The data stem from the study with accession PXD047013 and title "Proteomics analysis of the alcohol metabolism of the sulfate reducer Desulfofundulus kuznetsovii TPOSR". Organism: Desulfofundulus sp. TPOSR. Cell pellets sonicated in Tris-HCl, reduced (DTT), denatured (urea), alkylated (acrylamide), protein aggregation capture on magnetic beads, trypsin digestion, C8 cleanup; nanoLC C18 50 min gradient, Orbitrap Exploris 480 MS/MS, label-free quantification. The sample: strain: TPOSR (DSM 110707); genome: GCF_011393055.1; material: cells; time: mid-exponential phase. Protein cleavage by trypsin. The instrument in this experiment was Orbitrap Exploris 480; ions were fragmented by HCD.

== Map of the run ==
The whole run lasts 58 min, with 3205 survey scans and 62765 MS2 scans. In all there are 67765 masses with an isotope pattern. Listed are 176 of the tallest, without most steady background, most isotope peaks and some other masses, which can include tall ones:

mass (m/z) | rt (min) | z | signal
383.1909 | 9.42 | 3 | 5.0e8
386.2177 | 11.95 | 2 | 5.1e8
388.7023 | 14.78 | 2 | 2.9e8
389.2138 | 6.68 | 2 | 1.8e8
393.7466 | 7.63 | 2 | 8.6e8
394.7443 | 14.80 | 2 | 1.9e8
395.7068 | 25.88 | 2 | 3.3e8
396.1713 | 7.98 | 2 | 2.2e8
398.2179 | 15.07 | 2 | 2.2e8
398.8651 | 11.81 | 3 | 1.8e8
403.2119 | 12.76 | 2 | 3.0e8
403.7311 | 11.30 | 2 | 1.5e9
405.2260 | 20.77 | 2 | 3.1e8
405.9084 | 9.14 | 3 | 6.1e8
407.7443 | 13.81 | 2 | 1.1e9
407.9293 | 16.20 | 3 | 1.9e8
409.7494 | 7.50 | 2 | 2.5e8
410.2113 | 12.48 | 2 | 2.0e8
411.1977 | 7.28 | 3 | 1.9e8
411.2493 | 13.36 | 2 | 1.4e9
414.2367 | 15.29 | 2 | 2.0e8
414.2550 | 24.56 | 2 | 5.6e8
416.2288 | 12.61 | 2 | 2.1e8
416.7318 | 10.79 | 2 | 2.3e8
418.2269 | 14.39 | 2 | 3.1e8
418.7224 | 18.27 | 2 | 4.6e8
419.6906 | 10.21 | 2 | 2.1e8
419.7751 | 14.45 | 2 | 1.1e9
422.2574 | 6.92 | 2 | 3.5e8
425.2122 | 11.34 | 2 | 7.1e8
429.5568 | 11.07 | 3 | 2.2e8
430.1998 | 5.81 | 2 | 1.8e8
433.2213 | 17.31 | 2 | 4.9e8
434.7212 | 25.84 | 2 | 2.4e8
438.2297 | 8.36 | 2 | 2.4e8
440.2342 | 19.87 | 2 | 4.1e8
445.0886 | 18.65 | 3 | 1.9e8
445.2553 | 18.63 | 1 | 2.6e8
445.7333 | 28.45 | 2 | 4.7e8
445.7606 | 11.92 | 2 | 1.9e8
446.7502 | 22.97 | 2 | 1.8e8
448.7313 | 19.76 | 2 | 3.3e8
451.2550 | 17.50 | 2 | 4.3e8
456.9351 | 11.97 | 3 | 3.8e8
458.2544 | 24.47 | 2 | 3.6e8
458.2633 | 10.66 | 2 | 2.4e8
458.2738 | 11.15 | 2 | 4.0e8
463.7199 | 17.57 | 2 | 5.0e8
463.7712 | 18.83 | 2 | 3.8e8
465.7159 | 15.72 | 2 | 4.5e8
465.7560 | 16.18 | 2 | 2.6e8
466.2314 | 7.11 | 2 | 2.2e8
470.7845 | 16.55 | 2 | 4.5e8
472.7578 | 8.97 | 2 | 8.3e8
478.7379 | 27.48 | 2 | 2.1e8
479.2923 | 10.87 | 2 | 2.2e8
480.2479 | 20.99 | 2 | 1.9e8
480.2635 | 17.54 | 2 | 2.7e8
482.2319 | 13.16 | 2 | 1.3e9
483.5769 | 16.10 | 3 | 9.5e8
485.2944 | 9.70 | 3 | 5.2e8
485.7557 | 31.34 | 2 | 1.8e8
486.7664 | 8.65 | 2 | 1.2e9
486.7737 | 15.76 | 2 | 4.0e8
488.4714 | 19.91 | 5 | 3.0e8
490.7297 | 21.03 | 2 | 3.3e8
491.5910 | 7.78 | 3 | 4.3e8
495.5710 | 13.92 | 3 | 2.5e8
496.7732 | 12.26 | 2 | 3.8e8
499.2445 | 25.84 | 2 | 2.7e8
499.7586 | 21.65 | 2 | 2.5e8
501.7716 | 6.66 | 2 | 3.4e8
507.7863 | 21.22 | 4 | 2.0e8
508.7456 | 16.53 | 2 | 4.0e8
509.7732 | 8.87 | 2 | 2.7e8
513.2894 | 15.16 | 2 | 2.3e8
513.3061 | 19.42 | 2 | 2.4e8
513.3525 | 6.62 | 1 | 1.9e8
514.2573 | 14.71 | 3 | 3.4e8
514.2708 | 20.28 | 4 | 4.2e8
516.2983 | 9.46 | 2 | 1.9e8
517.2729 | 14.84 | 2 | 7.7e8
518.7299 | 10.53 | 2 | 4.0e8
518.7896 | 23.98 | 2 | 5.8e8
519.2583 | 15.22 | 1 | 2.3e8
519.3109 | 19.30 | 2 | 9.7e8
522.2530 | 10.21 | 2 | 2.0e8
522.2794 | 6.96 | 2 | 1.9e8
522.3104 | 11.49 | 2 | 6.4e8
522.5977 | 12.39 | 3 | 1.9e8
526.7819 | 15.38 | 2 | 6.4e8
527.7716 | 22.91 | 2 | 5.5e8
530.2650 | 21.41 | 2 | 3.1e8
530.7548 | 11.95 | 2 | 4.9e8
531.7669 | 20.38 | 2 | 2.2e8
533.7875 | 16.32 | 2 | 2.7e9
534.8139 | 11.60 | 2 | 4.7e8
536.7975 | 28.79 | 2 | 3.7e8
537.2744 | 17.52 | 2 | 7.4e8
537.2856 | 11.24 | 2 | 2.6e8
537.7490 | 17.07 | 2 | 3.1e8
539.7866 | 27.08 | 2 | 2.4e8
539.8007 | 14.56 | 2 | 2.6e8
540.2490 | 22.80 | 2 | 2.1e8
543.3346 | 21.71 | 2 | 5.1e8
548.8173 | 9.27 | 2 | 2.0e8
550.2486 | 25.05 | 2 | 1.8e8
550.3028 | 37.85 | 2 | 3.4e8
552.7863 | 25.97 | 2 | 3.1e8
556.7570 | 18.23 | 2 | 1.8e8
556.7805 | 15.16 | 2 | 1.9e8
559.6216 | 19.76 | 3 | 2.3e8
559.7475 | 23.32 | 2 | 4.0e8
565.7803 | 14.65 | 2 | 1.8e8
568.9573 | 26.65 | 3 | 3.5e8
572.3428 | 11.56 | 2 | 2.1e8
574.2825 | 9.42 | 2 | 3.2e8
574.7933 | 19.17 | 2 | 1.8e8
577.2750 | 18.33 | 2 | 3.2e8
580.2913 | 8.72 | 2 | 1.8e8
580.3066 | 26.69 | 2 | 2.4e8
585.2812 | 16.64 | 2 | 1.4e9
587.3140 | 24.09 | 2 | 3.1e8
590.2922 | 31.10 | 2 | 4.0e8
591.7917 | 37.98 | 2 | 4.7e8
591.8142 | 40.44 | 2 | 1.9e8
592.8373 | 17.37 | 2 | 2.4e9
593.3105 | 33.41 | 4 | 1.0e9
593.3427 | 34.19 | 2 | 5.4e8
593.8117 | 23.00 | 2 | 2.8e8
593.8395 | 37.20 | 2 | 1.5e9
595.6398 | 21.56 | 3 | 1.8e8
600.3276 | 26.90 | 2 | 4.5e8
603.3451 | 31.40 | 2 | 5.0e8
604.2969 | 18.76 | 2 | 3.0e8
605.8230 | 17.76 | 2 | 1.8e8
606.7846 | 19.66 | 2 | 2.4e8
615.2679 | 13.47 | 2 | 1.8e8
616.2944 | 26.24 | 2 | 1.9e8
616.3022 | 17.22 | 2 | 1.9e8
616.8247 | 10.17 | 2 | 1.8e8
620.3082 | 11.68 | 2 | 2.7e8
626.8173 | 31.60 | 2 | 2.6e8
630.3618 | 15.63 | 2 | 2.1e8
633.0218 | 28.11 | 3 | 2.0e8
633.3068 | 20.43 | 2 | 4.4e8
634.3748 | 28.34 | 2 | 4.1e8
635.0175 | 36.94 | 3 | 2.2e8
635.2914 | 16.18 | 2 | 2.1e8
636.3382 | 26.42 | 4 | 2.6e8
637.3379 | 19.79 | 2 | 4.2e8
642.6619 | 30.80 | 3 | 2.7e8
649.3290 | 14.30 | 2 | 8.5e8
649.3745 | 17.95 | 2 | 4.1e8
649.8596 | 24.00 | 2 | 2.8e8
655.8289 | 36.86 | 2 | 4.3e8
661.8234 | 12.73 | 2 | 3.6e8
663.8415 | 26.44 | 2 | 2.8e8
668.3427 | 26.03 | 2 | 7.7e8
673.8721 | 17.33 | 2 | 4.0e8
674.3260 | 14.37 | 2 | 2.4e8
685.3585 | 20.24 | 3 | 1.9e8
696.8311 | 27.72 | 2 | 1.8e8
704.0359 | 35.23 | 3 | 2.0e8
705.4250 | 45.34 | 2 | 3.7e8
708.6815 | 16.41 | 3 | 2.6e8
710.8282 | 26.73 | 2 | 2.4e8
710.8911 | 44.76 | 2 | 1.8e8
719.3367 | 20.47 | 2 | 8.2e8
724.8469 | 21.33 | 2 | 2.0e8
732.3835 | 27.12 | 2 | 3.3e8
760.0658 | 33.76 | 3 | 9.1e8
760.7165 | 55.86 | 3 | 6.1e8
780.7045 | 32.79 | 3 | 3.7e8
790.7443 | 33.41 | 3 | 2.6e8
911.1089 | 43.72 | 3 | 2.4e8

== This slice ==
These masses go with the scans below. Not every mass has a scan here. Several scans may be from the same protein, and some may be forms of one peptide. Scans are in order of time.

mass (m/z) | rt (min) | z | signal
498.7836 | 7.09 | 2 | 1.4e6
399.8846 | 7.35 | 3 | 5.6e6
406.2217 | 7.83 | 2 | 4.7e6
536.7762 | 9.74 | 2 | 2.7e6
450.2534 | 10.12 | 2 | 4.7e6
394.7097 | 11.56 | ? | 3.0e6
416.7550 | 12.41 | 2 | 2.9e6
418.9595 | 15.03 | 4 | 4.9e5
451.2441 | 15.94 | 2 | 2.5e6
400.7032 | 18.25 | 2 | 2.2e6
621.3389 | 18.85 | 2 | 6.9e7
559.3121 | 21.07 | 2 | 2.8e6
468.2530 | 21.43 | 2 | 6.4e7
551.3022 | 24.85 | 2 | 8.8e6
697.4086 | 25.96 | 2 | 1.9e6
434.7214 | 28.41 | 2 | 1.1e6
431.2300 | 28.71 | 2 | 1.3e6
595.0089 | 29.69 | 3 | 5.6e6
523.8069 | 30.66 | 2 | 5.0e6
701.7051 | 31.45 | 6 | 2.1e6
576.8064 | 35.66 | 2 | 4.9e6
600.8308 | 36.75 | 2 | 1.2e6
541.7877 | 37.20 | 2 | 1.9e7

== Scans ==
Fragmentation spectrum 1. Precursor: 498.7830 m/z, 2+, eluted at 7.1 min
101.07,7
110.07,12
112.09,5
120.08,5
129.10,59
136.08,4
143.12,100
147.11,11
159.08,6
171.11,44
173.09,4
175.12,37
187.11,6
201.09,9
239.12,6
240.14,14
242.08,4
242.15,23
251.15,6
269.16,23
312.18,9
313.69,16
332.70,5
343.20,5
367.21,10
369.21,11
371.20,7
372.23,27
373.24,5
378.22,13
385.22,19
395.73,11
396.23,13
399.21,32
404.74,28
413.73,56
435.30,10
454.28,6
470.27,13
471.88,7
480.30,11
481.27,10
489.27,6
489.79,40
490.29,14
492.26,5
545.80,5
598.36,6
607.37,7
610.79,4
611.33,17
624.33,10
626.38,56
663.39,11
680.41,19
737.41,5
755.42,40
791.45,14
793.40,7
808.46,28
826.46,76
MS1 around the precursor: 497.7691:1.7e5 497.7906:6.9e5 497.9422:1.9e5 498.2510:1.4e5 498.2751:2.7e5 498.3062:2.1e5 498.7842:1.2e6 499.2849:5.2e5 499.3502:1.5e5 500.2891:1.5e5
Candidates, best first: {"GIAEKVSHR": "high, 90%"}
Source protein: CO-methylating acetyl-CoA synthase corrinoid iron-sulfur protein large subunit (SAMN02745219_00979, A0A1M6DNA6, Desulfofundulus thermosubterraneus)
Ion assignments: 175.12 y1 +R; 312.18 y2 +H; 399.21 y3 +S; 626.38 y5 +KV; 313.69 y5(2+); 755.42 y6 +E; 378.22 y6(2+); 826.46 y7 +A; 413.73 y7(2+); 470.27 y8(2+) +I; 171.11 b2 +GI; 242.15 b3 +A; 371.20 b4 +E; 598.36 b6 +KV; 343.20 b7(2+) +S; 737.41 y6-18; 369.21 y6-18(2+); 143.12 a2; 173.09 AE-28 internal; 187.11 VS internal; 201.09 AE internal; 110.07 immonium H; 112.09 immonium R-17

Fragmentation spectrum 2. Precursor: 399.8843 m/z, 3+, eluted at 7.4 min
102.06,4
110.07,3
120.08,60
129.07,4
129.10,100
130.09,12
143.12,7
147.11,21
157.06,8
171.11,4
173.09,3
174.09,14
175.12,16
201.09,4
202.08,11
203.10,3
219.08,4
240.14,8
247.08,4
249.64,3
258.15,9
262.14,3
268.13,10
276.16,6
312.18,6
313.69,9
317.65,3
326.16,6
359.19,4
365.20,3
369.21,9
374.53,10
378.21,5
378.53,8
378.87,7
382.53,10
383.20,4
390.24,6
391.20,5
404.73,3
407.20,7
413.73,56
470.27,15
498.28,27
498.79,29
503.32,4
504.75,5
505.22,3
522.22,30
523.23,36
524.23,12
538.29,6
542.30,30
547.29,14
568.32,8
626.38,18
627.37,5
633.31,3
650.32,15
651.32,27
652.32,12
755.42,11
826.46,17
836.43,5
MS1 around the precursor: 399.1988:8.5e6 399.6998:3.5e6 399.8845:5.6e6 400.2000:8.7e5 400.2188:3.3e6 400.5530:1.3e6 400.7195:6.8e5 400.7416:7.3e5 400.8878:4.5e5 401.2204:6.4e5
Against scan 1, this peptide measures about 201.08 Da heavier. Recurring here: scan 1's y2, y5, y5(2+), y6, y6(2+), y7, y7(2+) and y8(2+).
Candidates, best first: {"NSGIAEKVSHR": "very high, 99%"}
Source protein: CO-methylating acetyl-CoA synthase corrinoid iron-sulfur protein large subunit (SAMN02745219_00979, A0A1M6DNA6, Desulfofundulus thermosubterraneus)
Ion assignments: 175.12 y1 +R; 312.18 y2 +H; 498.28 y4 +VS; 249.64 y4(2+); 626.38 y5 +K; 313.69 y5(2+); 755.42 y6 +E; 378.21 y6(2+); 826.46 y7 +A; 413.73 y7(2+); 470.27 y8(2+) +I; 498.79 y9(2+) +G; 542.30 y10(2+) +S; 202.08 b2 +NS; 369.21 y6-18(2+); 404.73 y7-18(2+); 174.09 a2; 240.14 SGI-18 internal; 258.15 SGI internal; 102.06 immonium E; 110.07 immonium H

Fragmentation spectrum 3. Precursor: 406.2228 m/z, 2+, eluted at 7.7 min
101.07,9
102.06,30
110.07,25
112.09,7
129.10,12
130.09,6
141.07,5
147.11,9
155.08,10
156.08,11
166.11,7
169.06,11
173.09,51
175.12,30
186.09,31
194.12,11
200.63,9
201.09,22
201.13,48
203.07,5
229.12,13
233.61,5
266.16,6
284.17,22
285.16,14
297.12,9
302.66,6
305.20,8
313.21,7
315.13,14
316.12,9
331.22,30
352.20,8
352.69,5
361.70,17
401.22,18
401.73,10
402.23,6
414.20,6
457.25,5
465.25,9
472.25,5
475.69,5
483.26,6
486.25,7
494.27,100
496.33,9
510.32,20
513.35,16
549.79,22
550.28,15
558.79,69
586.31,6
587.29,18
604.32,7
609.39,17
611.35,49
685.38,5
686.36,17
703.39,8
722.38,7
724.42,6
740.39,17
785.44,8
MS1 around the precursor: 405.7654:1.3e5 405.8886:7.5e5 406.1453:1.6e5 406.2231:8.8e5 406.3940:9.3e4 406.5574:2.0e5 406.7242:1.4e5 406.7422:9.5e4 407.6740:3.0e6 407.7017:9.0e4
Candidates, best first: {"AEDVLHK": "very high, 98%"}
Source protein: Glutamine synthetase (SAMN02745219_02631, A0A1M6JK57, Desulfofundulus thermosubterraneus)
Ion assignments: 147.11 y1 +K; 284.17 y2 +H; 496.33 y4 +VL; 611.35 y5 +D; 740.39 y6 +E; 201.09 b2 +AE; 316.12 b3 +D; 129.10 y1-18; 130.09 y1-17; 266.16 y2-18; 722.38 y6-18; 361.70 y6-18(2+); 173.09 a2; 465.25 DVLH internal; 102.06 immonium E; 110.07 immonium H

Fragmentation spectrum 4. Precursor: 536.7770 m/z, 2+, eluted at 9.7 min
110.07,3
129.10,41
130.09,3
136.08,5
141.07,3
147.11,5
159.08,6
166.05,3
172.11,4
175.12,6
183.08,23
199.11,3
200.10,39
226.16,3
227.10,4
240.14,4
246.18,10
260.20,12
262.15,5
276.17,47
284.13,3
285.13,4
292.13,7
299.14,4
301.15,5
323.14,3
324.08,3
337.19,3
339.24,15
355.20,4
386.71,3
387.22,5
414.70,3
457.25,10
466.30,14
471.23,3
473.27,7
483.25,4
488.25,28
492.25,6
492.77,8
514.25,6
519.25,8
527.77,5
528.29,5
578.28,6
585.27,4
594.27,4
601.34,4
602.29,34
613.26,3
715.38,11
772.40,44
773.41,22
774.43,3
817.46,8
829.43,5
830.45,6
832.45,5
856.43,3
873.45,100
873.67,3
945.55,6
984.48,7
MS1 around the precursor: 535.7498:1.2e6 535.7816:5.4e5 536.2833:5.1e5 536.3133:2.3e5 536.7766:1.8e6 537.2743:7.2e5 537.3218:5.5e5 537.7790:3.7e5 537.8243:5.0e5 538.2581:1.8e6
Candidates, best first: {"AQTGINPDTR": "very high, 99%"}
Source protein: Small ribosomal subunit protein uS13 (rpsM, A0A1M6GA40, Desulfofundulus thermosubterraneus)
Ion assignments: 175.12 y1 +R; 276.17 y2 +T; 488.25 y4 +PD; 602.29 y5 +N; 715.38 y6 +I; 772.40 y7 +G; 873.45 y8 +T; 200.10 b2 +AQ; 301.15 b3 +T; 471.23 y4-17; 585.27 y5-17; 856.43 y8-17; 984.48 y9-17; 492.25 y9-18(2+); 183.08 b2-17; 284.13 b3-17; 172.11 a2; 527.77 parent-18(2+); 141.07 TG-18 internal; 159.08 TG internal

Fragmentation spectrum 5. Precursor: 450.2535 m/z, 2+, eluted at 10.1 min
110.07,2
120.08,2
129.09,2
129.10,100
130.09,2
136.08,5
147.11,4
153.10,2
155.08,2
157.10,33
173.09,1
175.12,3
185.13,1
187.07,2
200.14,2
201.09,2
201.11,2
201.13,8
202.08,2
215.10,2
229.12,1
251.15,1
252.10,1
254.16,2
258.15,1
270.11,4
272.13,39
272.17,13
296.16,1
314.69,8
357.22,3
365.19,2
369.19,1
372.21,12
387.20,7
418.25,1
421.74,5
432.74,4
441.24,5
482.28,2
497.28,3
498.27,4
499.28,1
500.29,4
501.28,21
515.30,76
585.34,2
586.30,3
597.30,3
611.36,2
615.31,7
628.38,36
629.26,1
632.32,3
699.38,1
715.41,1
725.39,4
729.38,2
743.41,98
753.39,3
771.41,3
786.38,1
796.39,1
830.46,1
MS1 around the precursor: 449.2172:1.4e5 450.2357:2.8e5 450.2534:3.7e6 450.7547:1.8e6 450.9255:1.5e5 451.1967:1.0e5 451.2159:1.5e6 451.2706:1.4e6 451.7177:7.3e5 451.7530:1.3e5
Candidates, best first: {"GVDLPRDK": "very high, 99%"}
Source protein: Small ribosomal subunit protein uS13 (rpsM, A0A1M6GA40, Desulfofundulus thermosubterraneus)
Ion assignments: 147.11 y1 +K; 418.25 y3 +RD; 515.30 y4 +P; 258.15 y4(2+); 628.38 y5 +L; 314.69 y5(2+); 743.41 y6 +D; 372.21 y6(2+); 421.74 y7(2+) +V; 157.10 b2 +GV; 272.13 b3 +D; 753.39 b7; 130.09 y1-17; 497.28 y4-18; 498.27 y4-17; 611.36 y5-17; 725.39 y6-18; 129.10 a2; 441.24 parent-18(2+); 201.13 DL-28 internal; 215.10 VD internal; 229.12 DL internal; 254.16 PR internal; 369.19 PRD internal; 482.28 DLPR internal

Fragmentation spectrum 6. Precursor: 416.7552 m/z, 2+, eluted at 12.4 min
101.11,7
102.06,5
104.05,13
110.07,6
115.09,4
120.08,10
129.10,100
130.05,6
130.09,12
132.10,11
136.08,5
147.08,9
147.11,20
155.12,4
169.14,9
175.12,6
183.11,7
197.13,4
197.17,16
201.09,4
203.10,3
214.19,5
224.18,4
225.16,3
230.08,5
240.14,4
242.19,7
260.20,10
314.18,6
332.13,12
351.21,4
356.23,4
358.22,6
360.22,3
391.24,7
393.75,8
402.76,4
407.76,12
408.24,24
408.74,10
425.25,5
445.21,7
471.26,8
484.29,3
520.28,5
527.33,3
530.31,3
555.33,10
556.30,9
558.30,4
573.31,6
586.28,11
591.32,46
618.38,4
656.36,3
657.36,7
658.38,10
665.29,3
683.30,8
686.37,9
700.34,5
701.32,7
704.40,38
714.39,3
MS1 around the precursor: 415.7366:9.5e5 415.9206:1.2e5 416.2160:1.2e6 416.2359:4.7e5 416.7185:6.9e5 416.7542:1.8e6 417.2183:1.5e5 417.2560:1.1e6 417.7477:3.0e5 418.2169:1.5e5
Candidates, best first: {"KIAEMLK": "very high, 99%"}
Source protein: CO-methylating acetyl-CoA synthase corrinoid iron-sulfur protein large subunit (SAMN02745219_00979, A0A1M6DNA6, Desulfofundulus thermosubterraneus)
Ion assignments: 147.11 y1 +K; 260.20 y2 +L; 391.24 y3 +M; 520.28 y4 +E; 591.32 y5 +A; 704.40 y6 +I; 242.19 b2 +KI; 573.31 b5 +AEM; 129.10 y1-18; 130.09 y1-17; 224.18 b2-18; 225.16 b2-17; 425.25 b4-17; 101.11 a1; 214.19 a2; 408.24 parent-17(2+); 314.18 IAE internal; 332.13 AEM internal; 445.21 IAEM internal; 102.06 immonium E; 104.05 immonium M

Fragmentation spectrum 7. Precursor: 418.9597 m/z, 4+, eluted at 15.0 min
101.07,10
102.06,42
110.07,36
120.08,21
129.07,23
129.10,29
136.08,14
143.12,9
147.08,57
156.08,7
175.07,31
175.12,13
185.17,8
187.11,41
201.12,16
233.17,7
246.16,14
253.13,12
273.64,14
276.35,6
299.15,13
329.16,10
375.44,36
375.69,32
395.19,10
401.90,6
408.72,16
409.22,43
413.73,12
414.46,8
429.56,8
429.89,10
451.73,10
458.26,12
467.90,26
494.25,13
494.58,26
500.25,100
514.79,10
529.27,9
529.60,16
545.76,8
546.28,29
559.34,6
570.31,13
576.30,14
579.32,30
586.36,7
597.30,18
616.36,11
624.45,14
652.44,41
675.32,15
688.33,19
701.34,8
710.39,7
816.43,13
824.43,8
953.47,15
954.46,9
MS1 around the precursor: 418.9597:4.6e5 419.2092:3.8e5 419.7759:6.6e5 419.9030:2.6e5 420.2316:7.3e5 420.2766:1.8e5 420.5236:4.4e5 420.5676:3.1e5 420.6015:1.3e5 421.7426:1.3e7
Candidates, best first: {"SSPDRLDLNEHYAR": "very high, 99%"}
Source protein: DNA-directed DNA polymerase (SAMN02745219_01380, A0A1M6F6J7, Desulfofundulus thermosubterraneus)
Ion assignments: 175.12 y1 +R; 246.16 y2 +A; 409.22 y3 +Y; 546.28 y4 +H; 273.64 y4(2+); 675.32 y5 +E; 395.19 y6(2+) +N; 451.73 y7(2+) +L; 429.56 y10(3+) +RLD; 701.34 y11(2+) +D; 467.90 y11(3+); 500.25 y12(3+) +P; 375.44 y12(4+); 529.27 y13(3+) +S; 175.07 b2 +SS; 329.16 y5-18(2+); 147.08 a2; 414.46 parent-18(4+); 597.30 PDRLD internal; 710.39 PDRLDL internal; 102.06 immonium E; 110.07 immonium H; 136.08 immonium Y; 375.69 y12(4+) M+1; 429.89 y10(3+) M+1; 529.60 y13(3+) M+1

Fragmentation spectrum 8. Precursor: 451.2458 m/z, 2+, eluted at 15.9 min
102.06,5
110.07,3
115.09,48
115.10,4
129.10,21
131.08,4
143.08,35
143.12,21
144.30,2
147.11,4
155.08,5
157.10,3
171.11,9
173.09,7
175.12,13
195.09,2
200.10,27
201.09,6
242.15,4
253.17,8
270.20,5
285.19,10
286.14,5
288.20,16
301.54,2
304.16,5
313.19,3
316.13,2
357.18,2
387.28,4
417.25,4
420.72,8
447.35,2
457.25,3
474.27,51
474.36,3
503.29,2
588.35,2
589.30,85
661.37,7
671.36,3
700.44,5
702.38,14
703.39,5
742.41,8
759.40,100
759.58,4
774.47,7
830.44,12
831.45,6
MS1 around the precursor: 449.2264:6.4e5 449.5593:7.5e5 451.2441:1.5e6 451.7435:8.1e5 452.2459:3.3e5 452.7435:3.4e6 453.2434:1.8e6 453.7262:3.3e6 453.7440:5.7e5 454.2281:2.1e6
Candidates, best first: {"AAGLDGIER": "high, 90%"}
Source protein: Glutamine synthetase (SAMN02745219_02631, A0A1M6JK57, Desulfofundulus thermosubterraneus)
Ion assignments: 175.12 y1 +R; 304.16 y2 +E; 417.25 y3 +I; 474.27 y4 +G; 589.30 y5 +D; 702.38 y6 +L; 759.40 y7 +G; 830.44 y8 +A; 143.08 b2 +AA; 200.10 b3 +G; 313.19 b4 +L; 115.09 a2; 285.19 a4; 143.12 GL-28 internal; 171.11 GL internal; 242.15 AGL internal; 286.14 GLD internal; 357.18 AGLD internal; 102.06 immonium E

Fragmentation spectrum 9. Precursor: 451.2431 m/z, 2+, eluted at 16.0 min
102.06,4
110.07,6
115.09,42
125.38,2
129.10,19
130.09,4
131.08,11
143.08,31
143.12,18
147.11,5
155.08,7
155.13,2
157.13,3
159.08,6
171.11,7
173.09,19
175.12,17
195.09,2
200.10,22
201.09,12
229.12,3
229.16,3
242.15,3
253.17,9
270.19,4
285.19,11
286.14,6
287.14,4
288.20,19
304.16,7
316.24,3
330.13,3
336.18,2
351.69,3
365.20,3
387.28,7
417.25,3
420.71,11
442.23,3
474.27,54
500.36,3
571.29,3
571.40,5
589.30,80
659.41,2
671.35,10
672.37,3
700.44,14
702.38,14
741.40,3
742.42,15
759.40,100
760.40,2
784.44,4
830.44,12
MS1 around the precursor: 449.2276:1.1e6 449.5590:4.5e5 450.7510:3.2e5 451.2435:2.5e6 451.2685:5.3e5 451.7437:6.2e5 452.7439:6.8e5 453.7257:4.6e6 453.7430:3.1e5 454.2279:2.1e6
Same precursor as scan 8 and at about the same time. The peaks in common include that scan's y1, y2, y3, y4, y5, y6, y7 and y8.
Candidates, best first: {"AAGLDGIER": "very high, 99%"}
Source protein: Glutamine synthetase (SAMN02745219_02631, A0A1M6JK57, Desulfofundulus thermosubterraneus)
Ion assignments: 175.12 y1 +R; 304.16 y2 +E; 417.25 y3 +I; 474.27 y4 +G; 589.30 y5 +D; 702.38 y6 +L; 351.69 y6(2+); 759.40 y7 +G; 830.44 y8 +A; 143.08 b2 +AA; 200.10 b3 +G; 287.14 y2-17; 571.29 y5-18; 115.09 a2; 143.12 GL-28 internal; 171.11 GL internal; 229.12 LD internal; 242.15 AGL internal; 286.14 GLD internal; 102.06 immonium E

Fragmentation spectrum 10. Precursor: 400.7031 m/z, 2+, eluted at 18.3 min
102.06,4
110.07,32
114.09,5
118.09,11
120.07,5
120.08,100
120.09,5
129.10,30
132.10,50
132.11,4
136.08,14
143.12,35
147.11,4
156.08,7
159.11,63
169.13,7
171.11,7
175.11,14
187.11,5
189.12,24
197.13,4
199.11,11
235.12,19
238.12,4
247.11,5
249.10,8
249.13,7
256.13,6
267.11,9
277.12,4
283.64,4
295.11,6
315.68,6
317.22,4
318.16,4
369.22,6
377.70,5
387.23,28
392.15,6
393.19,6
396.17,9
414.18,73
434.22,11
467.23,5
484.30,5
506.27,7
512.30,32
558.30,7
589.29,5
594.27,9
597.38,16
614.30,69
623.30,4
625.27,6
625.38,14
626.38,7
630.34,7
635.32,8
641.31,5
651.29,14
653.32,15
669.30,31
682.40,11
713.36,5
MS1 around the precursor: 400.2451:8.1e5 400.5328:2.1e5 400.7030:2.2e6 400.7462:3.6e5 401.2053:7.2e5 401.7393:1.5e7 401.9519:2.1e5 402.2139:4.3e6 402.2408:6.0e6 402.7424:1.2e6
Candidates, best first: {"FEHPTGI": "high, 95%"}
Source protein: CO-methylating acetyl-CoA synthase corrinoid iron-sulfur protein large subunit (SAMN02745219_00979, A0A1M6DNA6, Desulfofundulus thermosubterraneus)
Ion assignments: 132.10 y1 +I; 189.12 y2 +G; 387.23 y4 +PT; 653.32 y6 +EH; 277.12 b2 +FE; 414.18 b3 +H; 669.30 b6 +PTG; 114.09 y1-18; 171.11 y2-18; 369.22 y4-18; 506.27 y5-18; 635.32 y6-18; 396.17 b3-18; 594.27 b5-18; 651.29 b6-18; 249.13 a2; 641.31 a6; 199.11 PT internal; 235.12 HP internal; 238.12 PTG-18 internal; 249.10 EH-18 internal; 256.13 PTG internal; 267.11 EH internal; 102.06 immonium E; 110.07 immonium H; 120.08 immonium F

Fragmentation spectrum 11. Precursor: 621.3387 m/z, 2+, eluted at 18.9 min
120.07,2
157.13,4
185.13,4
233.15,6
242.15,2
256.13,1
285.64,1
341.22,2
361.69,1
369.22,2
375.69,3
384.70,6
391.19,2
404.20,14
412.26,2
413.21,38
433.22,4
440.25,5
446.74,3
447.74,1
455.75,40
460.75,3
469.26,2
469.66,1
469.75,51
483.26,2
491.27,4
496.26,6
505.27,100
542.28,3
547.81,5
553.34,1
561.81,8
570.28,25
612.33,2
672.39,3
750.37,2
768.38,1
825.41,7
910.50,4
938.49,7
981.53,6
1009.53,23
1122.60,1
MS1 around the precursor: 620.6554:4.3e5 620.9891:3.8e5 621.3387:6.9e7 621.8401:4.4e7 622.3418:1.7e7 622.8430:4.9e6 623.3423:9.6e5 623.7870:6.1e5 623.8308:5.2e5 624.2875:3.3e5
Candidates, best first: {"RFEHPTGIAIT": "high, 85%", "REFHPTGIAIT": "very low, 15%"}
The peaks leave doubt about the order of one residue pair.
Source protein: CO-methylating acetyl-CoA synthase corrinoid iron-sulfur protein large subunit (SAMN02745219_00979, A0A1M6DNA6, Desulfofundulus thermosubterraneus)
Ion assignments (best match): 120.07 y1 +T; 233.15 y2 +I; 672.39 y7; 433.22 b3 +RFE; 570.28 b4 +H; 768.38 b6 +PT; 384.70 b6(2+); 825.41 b7 +G; 413.21 b7(2+); 938.49 b8 +I; 469.75 b8(2+); 1009.53 b9 +A; 505.27 b9(2+); 1122.60 b10 +I; 561.81 b10(2+); 750.37 b6-18; 375.69 b6-18(2+); 404.20 b7-18(2+); 460.75 b8-18(2+); 496.26 b9-18(2+); 542.28 a4; 910.50 a8; 981.53 a9; 612.33 parent-18(2+); 157.13 IA-28 internal; 185.13 IA internal; 242.15 GIA internal; 256.13 PTG internal; 369.22 PTGI internal; 440.25 PTGIA internal; 553.34 PTGIAI internal

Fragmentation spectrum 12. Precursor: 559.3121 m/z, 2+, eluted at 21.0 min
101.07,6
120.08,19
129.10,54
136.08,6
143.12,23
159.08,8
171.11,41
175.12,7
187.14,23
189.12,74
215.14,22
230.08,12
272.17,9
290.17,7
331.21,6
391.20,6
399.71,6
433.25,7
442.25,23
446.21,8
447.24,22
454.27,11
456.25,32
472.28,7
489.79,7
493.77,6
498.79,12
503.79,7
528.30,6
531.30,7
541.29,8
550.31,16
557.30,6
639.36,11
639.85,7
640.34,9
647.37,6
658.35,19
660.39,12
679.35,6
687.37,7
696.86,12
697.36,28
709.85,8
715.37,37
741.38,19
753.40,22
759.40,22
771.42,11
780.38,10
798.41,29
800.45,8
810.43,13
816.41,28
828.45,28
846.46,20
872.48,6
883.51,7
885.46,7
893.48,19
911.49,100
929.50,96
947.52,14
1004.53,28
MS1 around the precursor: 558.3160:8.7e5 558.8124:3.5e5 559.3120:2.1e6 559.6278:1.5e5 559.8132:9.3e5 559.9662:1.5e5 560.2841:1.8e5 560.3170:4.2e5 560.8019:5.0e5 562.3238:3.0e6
Candidates, best first: {"IGTGEKELTLG": "very high, 99%"}
Source protein: CO-methylating acetyl-CoA synthase corrinoid iron-sulfur protein large subunit (SAMN02745219_00979, A0A1M6DNA6, Desulfofundulus thermosubterraneus)
Ion assignments: 189.12 y2 +LG; 290.17 y3 +T; 660.39 y6 +KEL; 846.46 y8 +GE; 947.52 y9 +T; 1004.53 y10 +G; 171.11 b2 +IG; 272.17 b3 +T; 715.37 b7; 828.45 b8 +L; 929.50 b9 +T; 771.42 y7-18; 493.77 y10-18(2+); 697.36 b7-18; 810.43 b8-18; 911.49 b9-18; 456.25 b9-18(2+); 143.12 a2; 687.37 a7; 800.45 a8; 550.31 parent-18(2+); 159.08 GT internal; 187.14 LT-28 internal; 215.14 LT internal; 472.28 KELT internal

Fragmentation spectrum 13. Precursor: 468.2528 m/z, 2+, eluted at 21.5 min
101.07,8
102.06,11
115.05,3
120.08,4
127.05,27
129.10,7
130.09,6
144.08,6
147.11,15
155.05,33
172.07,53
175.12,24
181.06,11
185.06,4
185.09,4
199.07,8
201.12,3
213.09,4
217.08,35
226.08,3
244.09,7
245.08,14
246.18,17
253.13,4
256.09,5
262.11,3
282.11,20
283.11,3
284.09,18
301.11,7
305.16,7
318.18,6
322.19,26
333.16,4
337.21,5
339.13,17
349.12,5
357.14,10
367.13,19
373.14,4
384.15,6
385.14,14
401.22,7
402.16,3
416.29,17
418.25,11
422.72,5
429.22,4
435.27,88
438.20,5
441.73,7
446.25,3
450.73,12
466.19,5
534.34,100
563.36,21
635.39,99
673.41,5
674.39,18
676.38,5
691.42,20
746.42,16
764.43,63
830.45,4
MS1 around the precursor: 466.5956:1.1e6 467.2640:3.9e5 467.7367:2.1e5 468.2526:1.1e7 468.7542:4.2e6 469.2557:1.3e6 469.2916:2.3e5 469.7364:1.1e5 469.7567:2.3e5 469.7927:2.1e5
Candidates, best first: {"GNETVLFR": "very high, 99%"}
Source protein: CO-methylating acetyl-CoA synthase corrinoid iron-sulfur protein large subunit (SAMN02745219_00979, A0A1M6DNA6, Desulfofundulus thermosubterraneus)
Ion assignments: 175.12 y1 +R; 322.19 y2 +F; 435.27 y3 +L; 534.34 y4 +V; 635.39 y5 +T; 764.43 y6 +E; 172.07 b2 +GN; 301.11 b3 +E; 402.16 b4 +T; 305.16 y2-17; 418.25 y3-17; 746.42 y6-18; 155.05 b2-17; 284.09 b3-17; 384.15 b4-18; 385.14 b4-17; 144.08 a2; 201.12 TV internal; 226.08 NE-18 internal; 244.09 NE internal; 102.06 immonium E; 120.08 immonium F

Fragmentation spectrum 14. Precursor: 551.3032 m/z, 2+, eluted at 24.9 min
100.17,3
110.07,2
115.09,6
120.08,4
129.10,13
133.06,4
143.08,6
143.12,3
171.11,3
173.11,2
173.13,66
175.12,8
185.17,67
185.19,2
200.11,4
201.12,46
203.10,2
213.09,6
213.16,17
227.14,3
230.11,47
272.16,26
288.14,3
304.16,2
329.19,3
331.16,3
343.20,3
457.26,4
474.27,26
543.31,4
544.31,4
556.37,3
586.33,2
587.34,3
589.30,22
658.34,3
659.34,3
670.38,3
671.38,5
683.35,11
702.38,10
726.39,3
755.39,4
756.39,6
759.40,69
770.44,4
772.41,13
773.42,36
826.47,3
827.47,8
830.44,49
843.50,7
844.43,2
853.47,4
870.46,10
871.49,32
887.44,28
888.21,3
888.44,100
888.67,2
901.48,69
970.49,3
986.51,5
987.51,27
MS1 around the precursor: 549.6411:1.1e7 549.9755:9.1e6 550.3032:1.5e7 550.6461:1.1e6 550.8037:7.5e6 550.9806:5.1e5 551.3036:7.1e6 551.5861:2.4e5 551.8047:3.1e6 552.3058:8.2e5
Compared with scan 8, the neutral mass is about 200.11 Da heavier. Recurring here: scan 8's y1, y2, y4, y5, y6, y7 and y8. Shifted by that mass: scan 8's b2 to 343.20 (b4 here).
Candidates, best first: {"SLAAGLDGIER": "very high, 99%"}
Source protein: Glutamine synthetase (SAMN02745219_02631, A0A1M6JK57, Desulfofundulus thermosubterraneus)
Ion assignments: 175.12 y1 +R; 304.16 y2 +E; 474.27 y4 +GI; 589.30 y5 +D; 702.38 y6 +L; 759.40 y7 +G; 830.44 y8 +A; 901.48 y9 +A; 201.12 b2 +SL; 272.16 b3 +A; 343.20 b4 +A; 173.13 a2; 115.09 AA-28 internal; 143.08 AA internal; 143.12 GL-28 internal; 171.11 GL internal; 200.11 AAG internal

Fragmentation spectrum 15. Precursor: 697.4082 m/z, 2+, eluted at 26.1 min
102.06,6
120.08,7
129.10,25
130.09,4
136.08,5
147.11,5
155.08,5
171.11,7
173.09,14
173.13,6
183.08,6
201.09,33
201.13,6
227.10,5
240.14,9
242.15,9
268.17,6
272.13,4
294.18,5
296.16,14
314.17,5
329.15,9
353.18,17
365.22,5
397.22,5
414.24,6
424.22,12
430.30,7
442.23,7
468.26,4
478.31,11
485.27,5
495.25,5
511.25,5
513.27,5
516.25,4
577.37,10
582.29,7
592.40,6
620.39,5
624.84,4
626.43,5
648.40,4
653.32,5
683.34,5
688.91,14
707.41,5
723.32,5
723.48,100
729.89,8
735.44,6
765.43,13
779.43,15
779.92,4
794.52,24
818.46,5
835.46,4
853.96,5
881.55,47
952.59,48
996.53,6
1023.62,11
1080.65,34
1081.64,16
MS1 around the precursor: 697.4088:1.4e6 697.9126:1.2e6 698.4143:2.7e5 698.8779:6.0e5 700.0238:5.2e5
Candidates, best first: {"EALGAASAPPVALVK": "very high, 99%"}
Source protein: CO-methylating acetyl-CoA synthase corrinoid iron-sulfur protein large subunit (SAMN02745219_00979, A0A1M6DNA6, Desulfofundulus thermosubterraneus)
Ion assignments: 147.11 y1 +K; 430.30 y4 +ALV; 626.43 y6 +PV; 723.48 y7 +P; 794.52 y8 +A; 881.55 y9 +S; 952.59 y10 +A; 1023.62 y11 +A; 1080.65 y12 +G; 201.09 b2 +EA; 314.17 b3 +L; 442.23 b5 +GA; 513.27 b6 +A; 129.10 y1-18; 130.09 y1-17; 183.08 b2-18; 296.16 b3-18; 353.18 b4-18; 424.22 b5-18; 495.25 b6-18; 582.29 b7-18; 653.32 b8-18; 102.06 a1; 173.09 a2; 414.24 a5; 171.11 LG internal; 242.15 ALG internal; 268.17 PVA internal; 294.18 PPV internal; 365.22 APPV internal; 478.31 PPVAL internal; 577.37 PPVALV internal

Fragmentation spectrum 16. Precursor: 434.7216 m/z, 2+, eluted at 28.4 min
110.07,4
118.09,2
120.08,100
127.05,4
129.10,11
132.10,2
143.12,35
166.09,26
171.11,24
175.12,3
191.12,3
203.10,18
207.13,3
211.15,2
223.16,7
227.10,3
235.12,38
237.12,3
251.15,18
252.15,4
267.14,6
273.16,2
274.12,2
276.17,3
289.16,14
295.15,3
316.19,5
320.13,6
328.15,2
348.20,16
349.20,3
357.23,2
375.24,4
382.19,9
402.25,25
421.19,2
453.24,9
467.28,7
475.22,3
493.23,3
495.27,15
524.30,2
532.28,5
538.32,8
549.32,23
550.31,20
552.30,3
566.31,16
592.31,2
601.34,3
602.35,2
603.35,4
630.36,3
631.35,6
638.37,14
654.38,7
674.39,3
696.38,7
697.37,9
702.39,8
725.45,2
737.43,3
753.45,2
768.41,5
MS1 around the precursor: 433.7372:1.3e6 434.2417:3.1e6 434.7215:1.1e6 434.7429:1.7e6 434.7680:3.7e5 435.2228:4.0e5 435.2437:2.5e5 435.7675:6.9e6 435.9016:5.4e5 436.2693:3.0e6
Candidates, best first: {"GDFFLGGR": "very high, 98%"}
Source protein: Solute:Na+ symporter, SSS family (SAMN02745219_02828, A0A1M6KAJ2, Desulfofundulus thermosubterraneus)
Ion assignments: 175.12 y1 +R; 289.16 y3 +GG; 402.25 y4 +L; 549.32 y5 +F; 696.38 y6 +F; 320.13 b3 +GDF; 532.28 y5-17; 120.08 immonium F

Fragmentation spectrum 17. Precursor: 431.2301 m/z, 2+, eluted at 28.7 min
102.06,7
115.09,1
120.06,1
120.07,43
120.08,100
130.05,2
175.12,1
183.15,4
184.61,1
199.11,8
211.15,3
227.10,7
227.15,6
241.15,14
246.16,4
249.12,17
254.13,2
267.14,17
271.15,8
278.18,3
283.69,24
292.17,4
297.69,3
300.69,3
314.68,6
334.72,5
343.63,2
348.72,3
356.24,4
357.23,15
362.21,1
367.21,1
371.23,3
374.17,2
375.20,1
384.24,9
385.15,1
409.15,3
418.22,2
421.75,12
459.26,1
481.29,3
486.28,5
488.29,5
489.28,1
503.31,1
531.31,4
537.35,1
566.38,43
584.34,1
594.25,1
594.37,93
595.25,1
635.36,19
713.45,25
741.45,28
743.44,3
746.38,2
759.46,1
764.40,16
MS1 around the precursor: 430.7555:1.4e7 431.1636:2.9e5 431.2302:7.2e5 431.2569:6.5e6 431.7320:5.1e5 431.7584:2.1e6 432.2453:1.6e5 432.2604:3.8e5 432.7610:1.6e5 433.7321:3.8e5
Candidates, best first: {"PEFLEAR": "high, 90%"}
Source protein: Solute:Na+ symporter, SSS family (SAMN02745219_02828, A0A1M6KAJ2, Desulfofundulus thermosubterraneus)
Ion assignments: 175.12 y1 +R; 246.16 y2 +A; 375.20 y3 +E; 488.29 y4 +L; 635.36 y5 +F; 764.40 y6 +E; 227.10 b2 +PE; 374.17 b3 +F; 746.38 y6-18; 199.11 a2; 102.06 immonium E; 120.08 immonium F

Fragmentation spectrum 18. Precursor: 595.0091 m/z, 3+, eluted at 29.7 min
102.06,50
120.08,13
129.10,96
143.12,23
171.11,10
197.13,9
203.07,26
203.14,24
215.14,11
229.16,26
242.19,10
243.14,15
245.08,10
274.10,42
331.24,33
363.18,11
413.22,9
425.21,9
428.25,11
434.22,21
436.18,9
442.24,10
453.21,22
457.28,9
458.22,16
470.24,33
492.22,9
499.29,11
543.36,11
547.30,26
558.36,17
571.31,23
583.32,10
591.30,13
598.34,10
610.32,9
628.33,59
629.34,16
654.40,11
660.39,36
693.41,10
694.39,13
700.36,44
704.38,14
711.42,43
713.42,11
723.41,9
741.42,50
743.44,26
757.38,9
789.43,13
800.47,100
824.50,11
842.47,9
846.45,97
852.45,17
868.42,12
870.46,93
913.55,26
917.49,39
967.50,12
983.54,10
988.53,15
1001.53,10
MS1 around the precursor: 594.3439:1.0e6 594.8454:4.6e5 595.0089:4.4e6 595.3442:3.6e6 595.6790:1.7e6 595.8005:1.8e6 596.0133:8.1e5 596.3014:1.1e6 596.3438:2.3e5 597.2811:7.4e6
Candidates, best first: no confident match

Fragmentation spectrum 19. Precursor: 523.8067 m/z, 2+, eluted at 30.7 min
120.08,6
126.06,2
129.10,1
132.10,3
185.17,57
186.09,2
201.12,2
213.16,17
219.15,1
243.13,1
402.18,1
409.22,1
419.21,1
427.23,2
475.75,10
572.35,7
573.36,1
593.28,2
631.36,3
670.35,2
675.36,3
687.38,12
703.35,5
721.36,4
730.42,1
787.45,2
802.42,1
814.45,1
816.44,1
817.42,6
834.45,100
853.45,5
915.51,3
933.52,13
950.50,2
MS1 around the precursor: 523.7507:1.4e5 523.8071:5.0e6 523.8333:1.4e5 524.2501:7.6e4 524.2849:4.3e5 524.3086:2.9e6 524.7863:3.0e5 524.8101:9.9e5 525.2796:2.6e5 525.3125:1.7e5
Candidates, best first: {"LVFDRVGQL": "low, 50%", "LVFDRVGQI": "low, 50%"}
The I/L forms fit the peaks equally well.
Source protein: CO-methylating acetyl-CoA synthase corrinoid iron-sulfur protein large subunit (SAMN02745219_00979, A0A1M6DNA6, Desulfofundulus thermosubterraneus)
Ion assignments (best match): 132.10 y1 +L; 572.35 y5; 687.38 y6 +D; 834.45 y7 +F; 933.52 y8 +V; 213.16 b2 +LV; 631.36 b5 +FDR; 787.45 b7 +VG; 915.51 b8 +Q; 243.13 y2-17; 670.35 y6-17; 816.44 y7-18; 817.42 y7-17; 409.22 y7-17(2+); 185.17 a2; 186.09 GQ internal; 419.21 FDR internal; 120.08 immonium F

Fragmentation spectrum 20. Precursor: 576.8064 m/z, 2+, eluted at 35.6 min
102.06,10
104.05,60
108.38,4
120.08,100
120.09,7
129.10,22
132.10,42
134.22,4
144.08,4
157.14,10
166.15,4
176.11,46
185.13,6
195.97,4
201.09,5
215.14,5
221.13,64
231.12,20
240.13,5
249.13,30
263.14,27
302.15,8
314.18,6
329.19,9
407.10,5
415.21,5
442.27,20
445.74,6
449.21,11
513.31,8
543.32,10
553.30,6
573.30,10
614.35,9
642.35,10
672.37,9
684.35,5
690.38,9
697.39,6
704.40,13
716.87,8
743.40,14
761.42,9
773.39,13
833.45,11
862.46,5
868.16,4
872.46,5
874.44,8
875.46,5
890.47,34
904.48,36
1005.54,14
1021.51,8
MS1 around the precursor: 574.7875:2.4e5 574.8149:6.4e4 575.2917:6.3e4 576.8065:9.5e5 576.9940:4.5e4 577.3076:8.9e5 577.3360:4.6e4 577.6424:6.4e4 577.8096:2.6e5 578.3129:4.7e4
Candidates, best first: {"FTAEKIAEML": "very high, 99%"}
Source protein: CO-methylating acetyl-CoA synthase corrinoid iron-sulfur protein large subunit (SAMN02745219_00979, A0A1M6DNA6, Desulfofundulus thermosubterraneus)
Ion assignments: 132.10 y1 +L; 263.14 y2 +M; 704.40 y6; 833.45 y7 +E; 904.48 y8 +A; 1005.54 y9 +T; 249.13 b2 +FT; 449.21 b4 +AE; 690.38 b6 +KI; 761.42 b7 +A; 890.47 b8 +E; 445.74 b8(2+); 1021.51 b9 +M; 231.12 b2-18; 302.15 b3-18; 672.37 b6-18; 872.46 b8-18; 221.13 a2; 157.14 IA-28 internal; 185.13 IA internal; 201.09 AE internal; 314.18 IAE internal; 329.19 AEK internal; 442.27 AEKI internal; 102.06 immonium E; 104.05 immonium M; 120.08 immonium F

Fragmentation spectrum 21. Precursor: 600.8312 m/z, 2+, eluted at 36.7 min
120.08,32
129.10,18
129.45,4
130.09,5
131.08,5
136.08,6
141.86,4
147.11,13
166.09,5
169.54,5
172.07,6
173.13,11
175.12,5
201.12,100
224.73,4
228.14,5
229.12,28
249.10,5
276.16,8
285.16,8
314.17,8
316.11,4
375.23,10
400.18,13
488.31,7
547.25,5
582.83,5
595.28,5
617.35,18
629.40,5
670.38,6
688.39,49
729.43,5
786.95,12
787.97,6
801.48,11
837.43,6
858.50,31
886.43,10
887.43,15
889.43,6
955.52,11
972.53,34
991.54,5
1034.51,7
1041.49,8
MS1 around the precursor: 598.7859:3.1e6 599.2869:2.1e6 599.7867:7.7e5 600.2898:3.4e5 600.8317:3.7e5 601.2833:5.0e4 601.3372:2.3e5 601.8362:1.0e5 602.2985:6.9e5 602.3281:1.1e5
Candidates, best first: {"DLNGLAELVEK": "very high, 99%"}
Source protein: CO-methylating acetyl-CoA synthase corrinoid iron-sulfur protein large subunit (SAMN02745219_00979, A0A1M6DNA6, Desulfofundulus thermosubterraneus)
Ion assignments: 147.11 y1 +K; 276.16 y2 +E; 375.23 y3 +V; 488.31 y4 +L; 617.35 y5 +E; 688.39 y6 +A; 801.48 y7 +L; 858.50 y8 +G; 972.53 y9 +N; 229.12 b2 +DL; 400.18 b4 +NG; 129.10 y1-18; 130.09 y1-17; 670.38 y6-18; 955.52 y9-17; 201.12 a2; 172.07 NG internal; 228.14 LN internal; 285.16 LNG internal; 314.17 LAE internal

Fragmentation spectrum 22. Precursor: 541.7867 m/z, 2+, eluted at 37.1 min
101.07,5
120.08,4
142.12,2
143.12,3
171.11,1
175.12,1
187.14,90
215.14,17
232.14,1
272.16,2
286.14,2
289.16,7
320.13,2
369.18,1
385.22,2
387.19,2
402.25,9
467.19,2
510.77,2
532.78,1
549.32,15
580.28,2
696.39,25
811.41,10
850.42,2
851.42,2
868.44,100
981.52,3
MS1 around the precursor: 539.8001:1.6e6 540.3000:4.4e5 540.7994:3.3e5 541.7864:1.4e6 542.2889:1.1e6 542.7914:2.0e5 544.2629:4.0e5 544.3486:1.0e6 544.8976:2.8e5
Relative to scan 16, the neutral mass is about 214.13 Da heavier. The peaks in common include that scan's y1, y3, y4, y5 and y6.
Candidates, best first: {"TLGDFFLGGR": "very high, 99%"}
Source protein: Solute:Na+ symporter, SSS family (SAMN02745219_02828, A0A1M6KAJ2, Desulfofundulus thermosubterraneus)
Ion assignments: 175.12 y1 +R; 232.14 y2 +G; 289.16 y3 +G; 402.25 y4 +L; 549.32 y5 +F; 696.39 y6 +F; 811.41 y7 +D; 868.44 y8 +G; 981.52 y9 +L; 215.14 b2 +TL; 272.16 b3 +G; 387.19 b4 +D; 385.22 y4-17; 850.42 y8-18; 369.18 b4-18; 187.14 a2; 532.78 parent-18(2+); 143.12 LG-28 internal; 171.11 LG internal; 286.14 LGD internal; 320.13 GDF internal; 467.19 GDFF internal; 120.08 immonium F

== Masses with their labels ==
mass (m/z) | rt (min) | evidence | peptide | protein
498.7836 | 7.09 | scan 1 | GIAEKVSHR | CO-methylating acetyl-CoA synthase corrinoid iron-sulfur protein large subunit (A0A1M6DNA6)
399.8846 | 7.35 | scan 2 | NSGIAEKVSHR | CO-methylating acetyl-CoA synthase corrinoid iron-sulfur protein large subunit (A0A1M6DNA6)
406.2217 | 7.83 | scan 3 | AEDVLHK | Glutamine synthetase (A0A1M6JK57)
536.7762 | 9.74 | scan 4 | AQTGINPDTR | rpsM
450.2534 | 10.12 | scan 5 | GVDLPRDK | rpsM
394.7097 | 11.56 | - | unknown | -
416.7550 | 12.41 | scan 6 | KIAEMLK | CO-methylating acetyl-CoA synthase corrinoid iron-sulfur protein large subunit (A0A1M6DNA6)
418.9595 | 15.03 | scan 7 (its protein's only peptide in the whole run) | SSPDRLDLNEHYAR | DNA-directed DNA polymerase (A0A1M6F6J7) (rests on one peptide)
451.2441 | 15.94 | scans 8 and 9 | AAGLDGIER | Glutamine synthetase (A0A1M6JK57)
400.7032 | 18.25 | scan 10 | FEHPTGI | CO-methylating acetyl-CoA synthase corrinoid iron-sulfur protein large subunit (A0A1M6DNA6)
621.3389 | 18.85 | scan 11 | RFEHPTGIAIT | CO-methylating acetyl-CoA synthase corrinoid iron-sulfur protein large subunit (A0A1M6DNA6)
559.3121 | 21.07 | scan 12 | IGTGEKELTLG | CO-methylating acetyl-CoA synthase corrinoid iron-sulfur protein large subunit (A0A1M6DNA6)
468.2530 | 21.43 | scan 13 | GNETVLFR | CO-methylating acetyl-CoA synthase corrinoid iron-sulfur protein large subunit (A0A1M6DNA6)
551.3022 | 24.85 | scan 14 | SLAAGLDGIER | Glutamine synthetase (A0A1M6JK57)
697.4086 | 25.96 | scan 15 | EALGAASAPPVALVK | CO-methylating acetyl-CoA synthase corrinoid iron-sulfur protein large subunit (A0A1M6DNA6)
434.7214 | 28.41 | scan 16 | GDFFLGGR | Solute:Na+ symporter, SSS family (A0A1M6KAJ2)
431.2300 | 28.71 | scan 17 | PEFLEAR | Solute:Na+ symporter, SSS family (A0A1M6KAJ2)
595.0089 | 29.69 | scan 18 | unknown | -
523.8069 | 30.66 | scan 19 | LVFDRVGQL (I or L uncertain) | CO-methylating acetyl-CoA synthase corrinoid iron-sulfur protein large subunit (A0A1M6DNA6)
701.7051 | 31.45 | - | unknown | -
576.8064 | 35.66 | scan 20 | FTAEKIAEML | CO-methylating acetyl-CoA synthase corrinoid iron-sulfur protein large subunit (A0A1M6DNA6)
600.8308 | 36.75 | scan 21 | DLNGLAELVEK | CO-methylating acetyl-CoA synthase corrinoid iron-sulfur protein large subunit (A0A1M6DNA6)
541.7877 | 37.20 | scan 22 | TLGDFFLGGR | Solute:Na+ symporter, SSS family (A0A1M6KAJ2)

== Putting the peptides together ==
- Scans 1, 2, 6, 10, 11, 12, 13, 15, 19, 20 and 21: 11 peptides of CO-methylating acetyl-CoA synthase corrinoid iron-sulfur protein large subunit (SAMN02745219_00979, A0A1M6DNA6, Desulfofundulus thermosubterraneus). These scans cover residues 51-83, 87-97, 117-125, 210-220 and 381-402 of its 445 residues.
- Scans 3, 8, 9 and 14: 3 peptides of Glutamine synthetase (SAMN02745219_02631, A0A1M6JK57, Desulfofundulus thermosubterraneus). These scans cover residues 6-12 and 349-359 of its 439 residues.
- Scans 4 and 5: 2 peptides of Small ribosomal subunit protein uS13 (rpsM, A0A1M6GA40, Desulfofundulus thermosubterraneus). These scans cover residues 6-13 and 35-44 of its 123 residues.
- Scans 16, 17 and 22: 3 peptides of Solute:Na+ symporter, SSS family (SAMN02745219_02828, A0A1M6KAJ2, Desulfofundulus thermosubterraneus). These scans cover residues 26-35 and 107-113 of its 506 residues.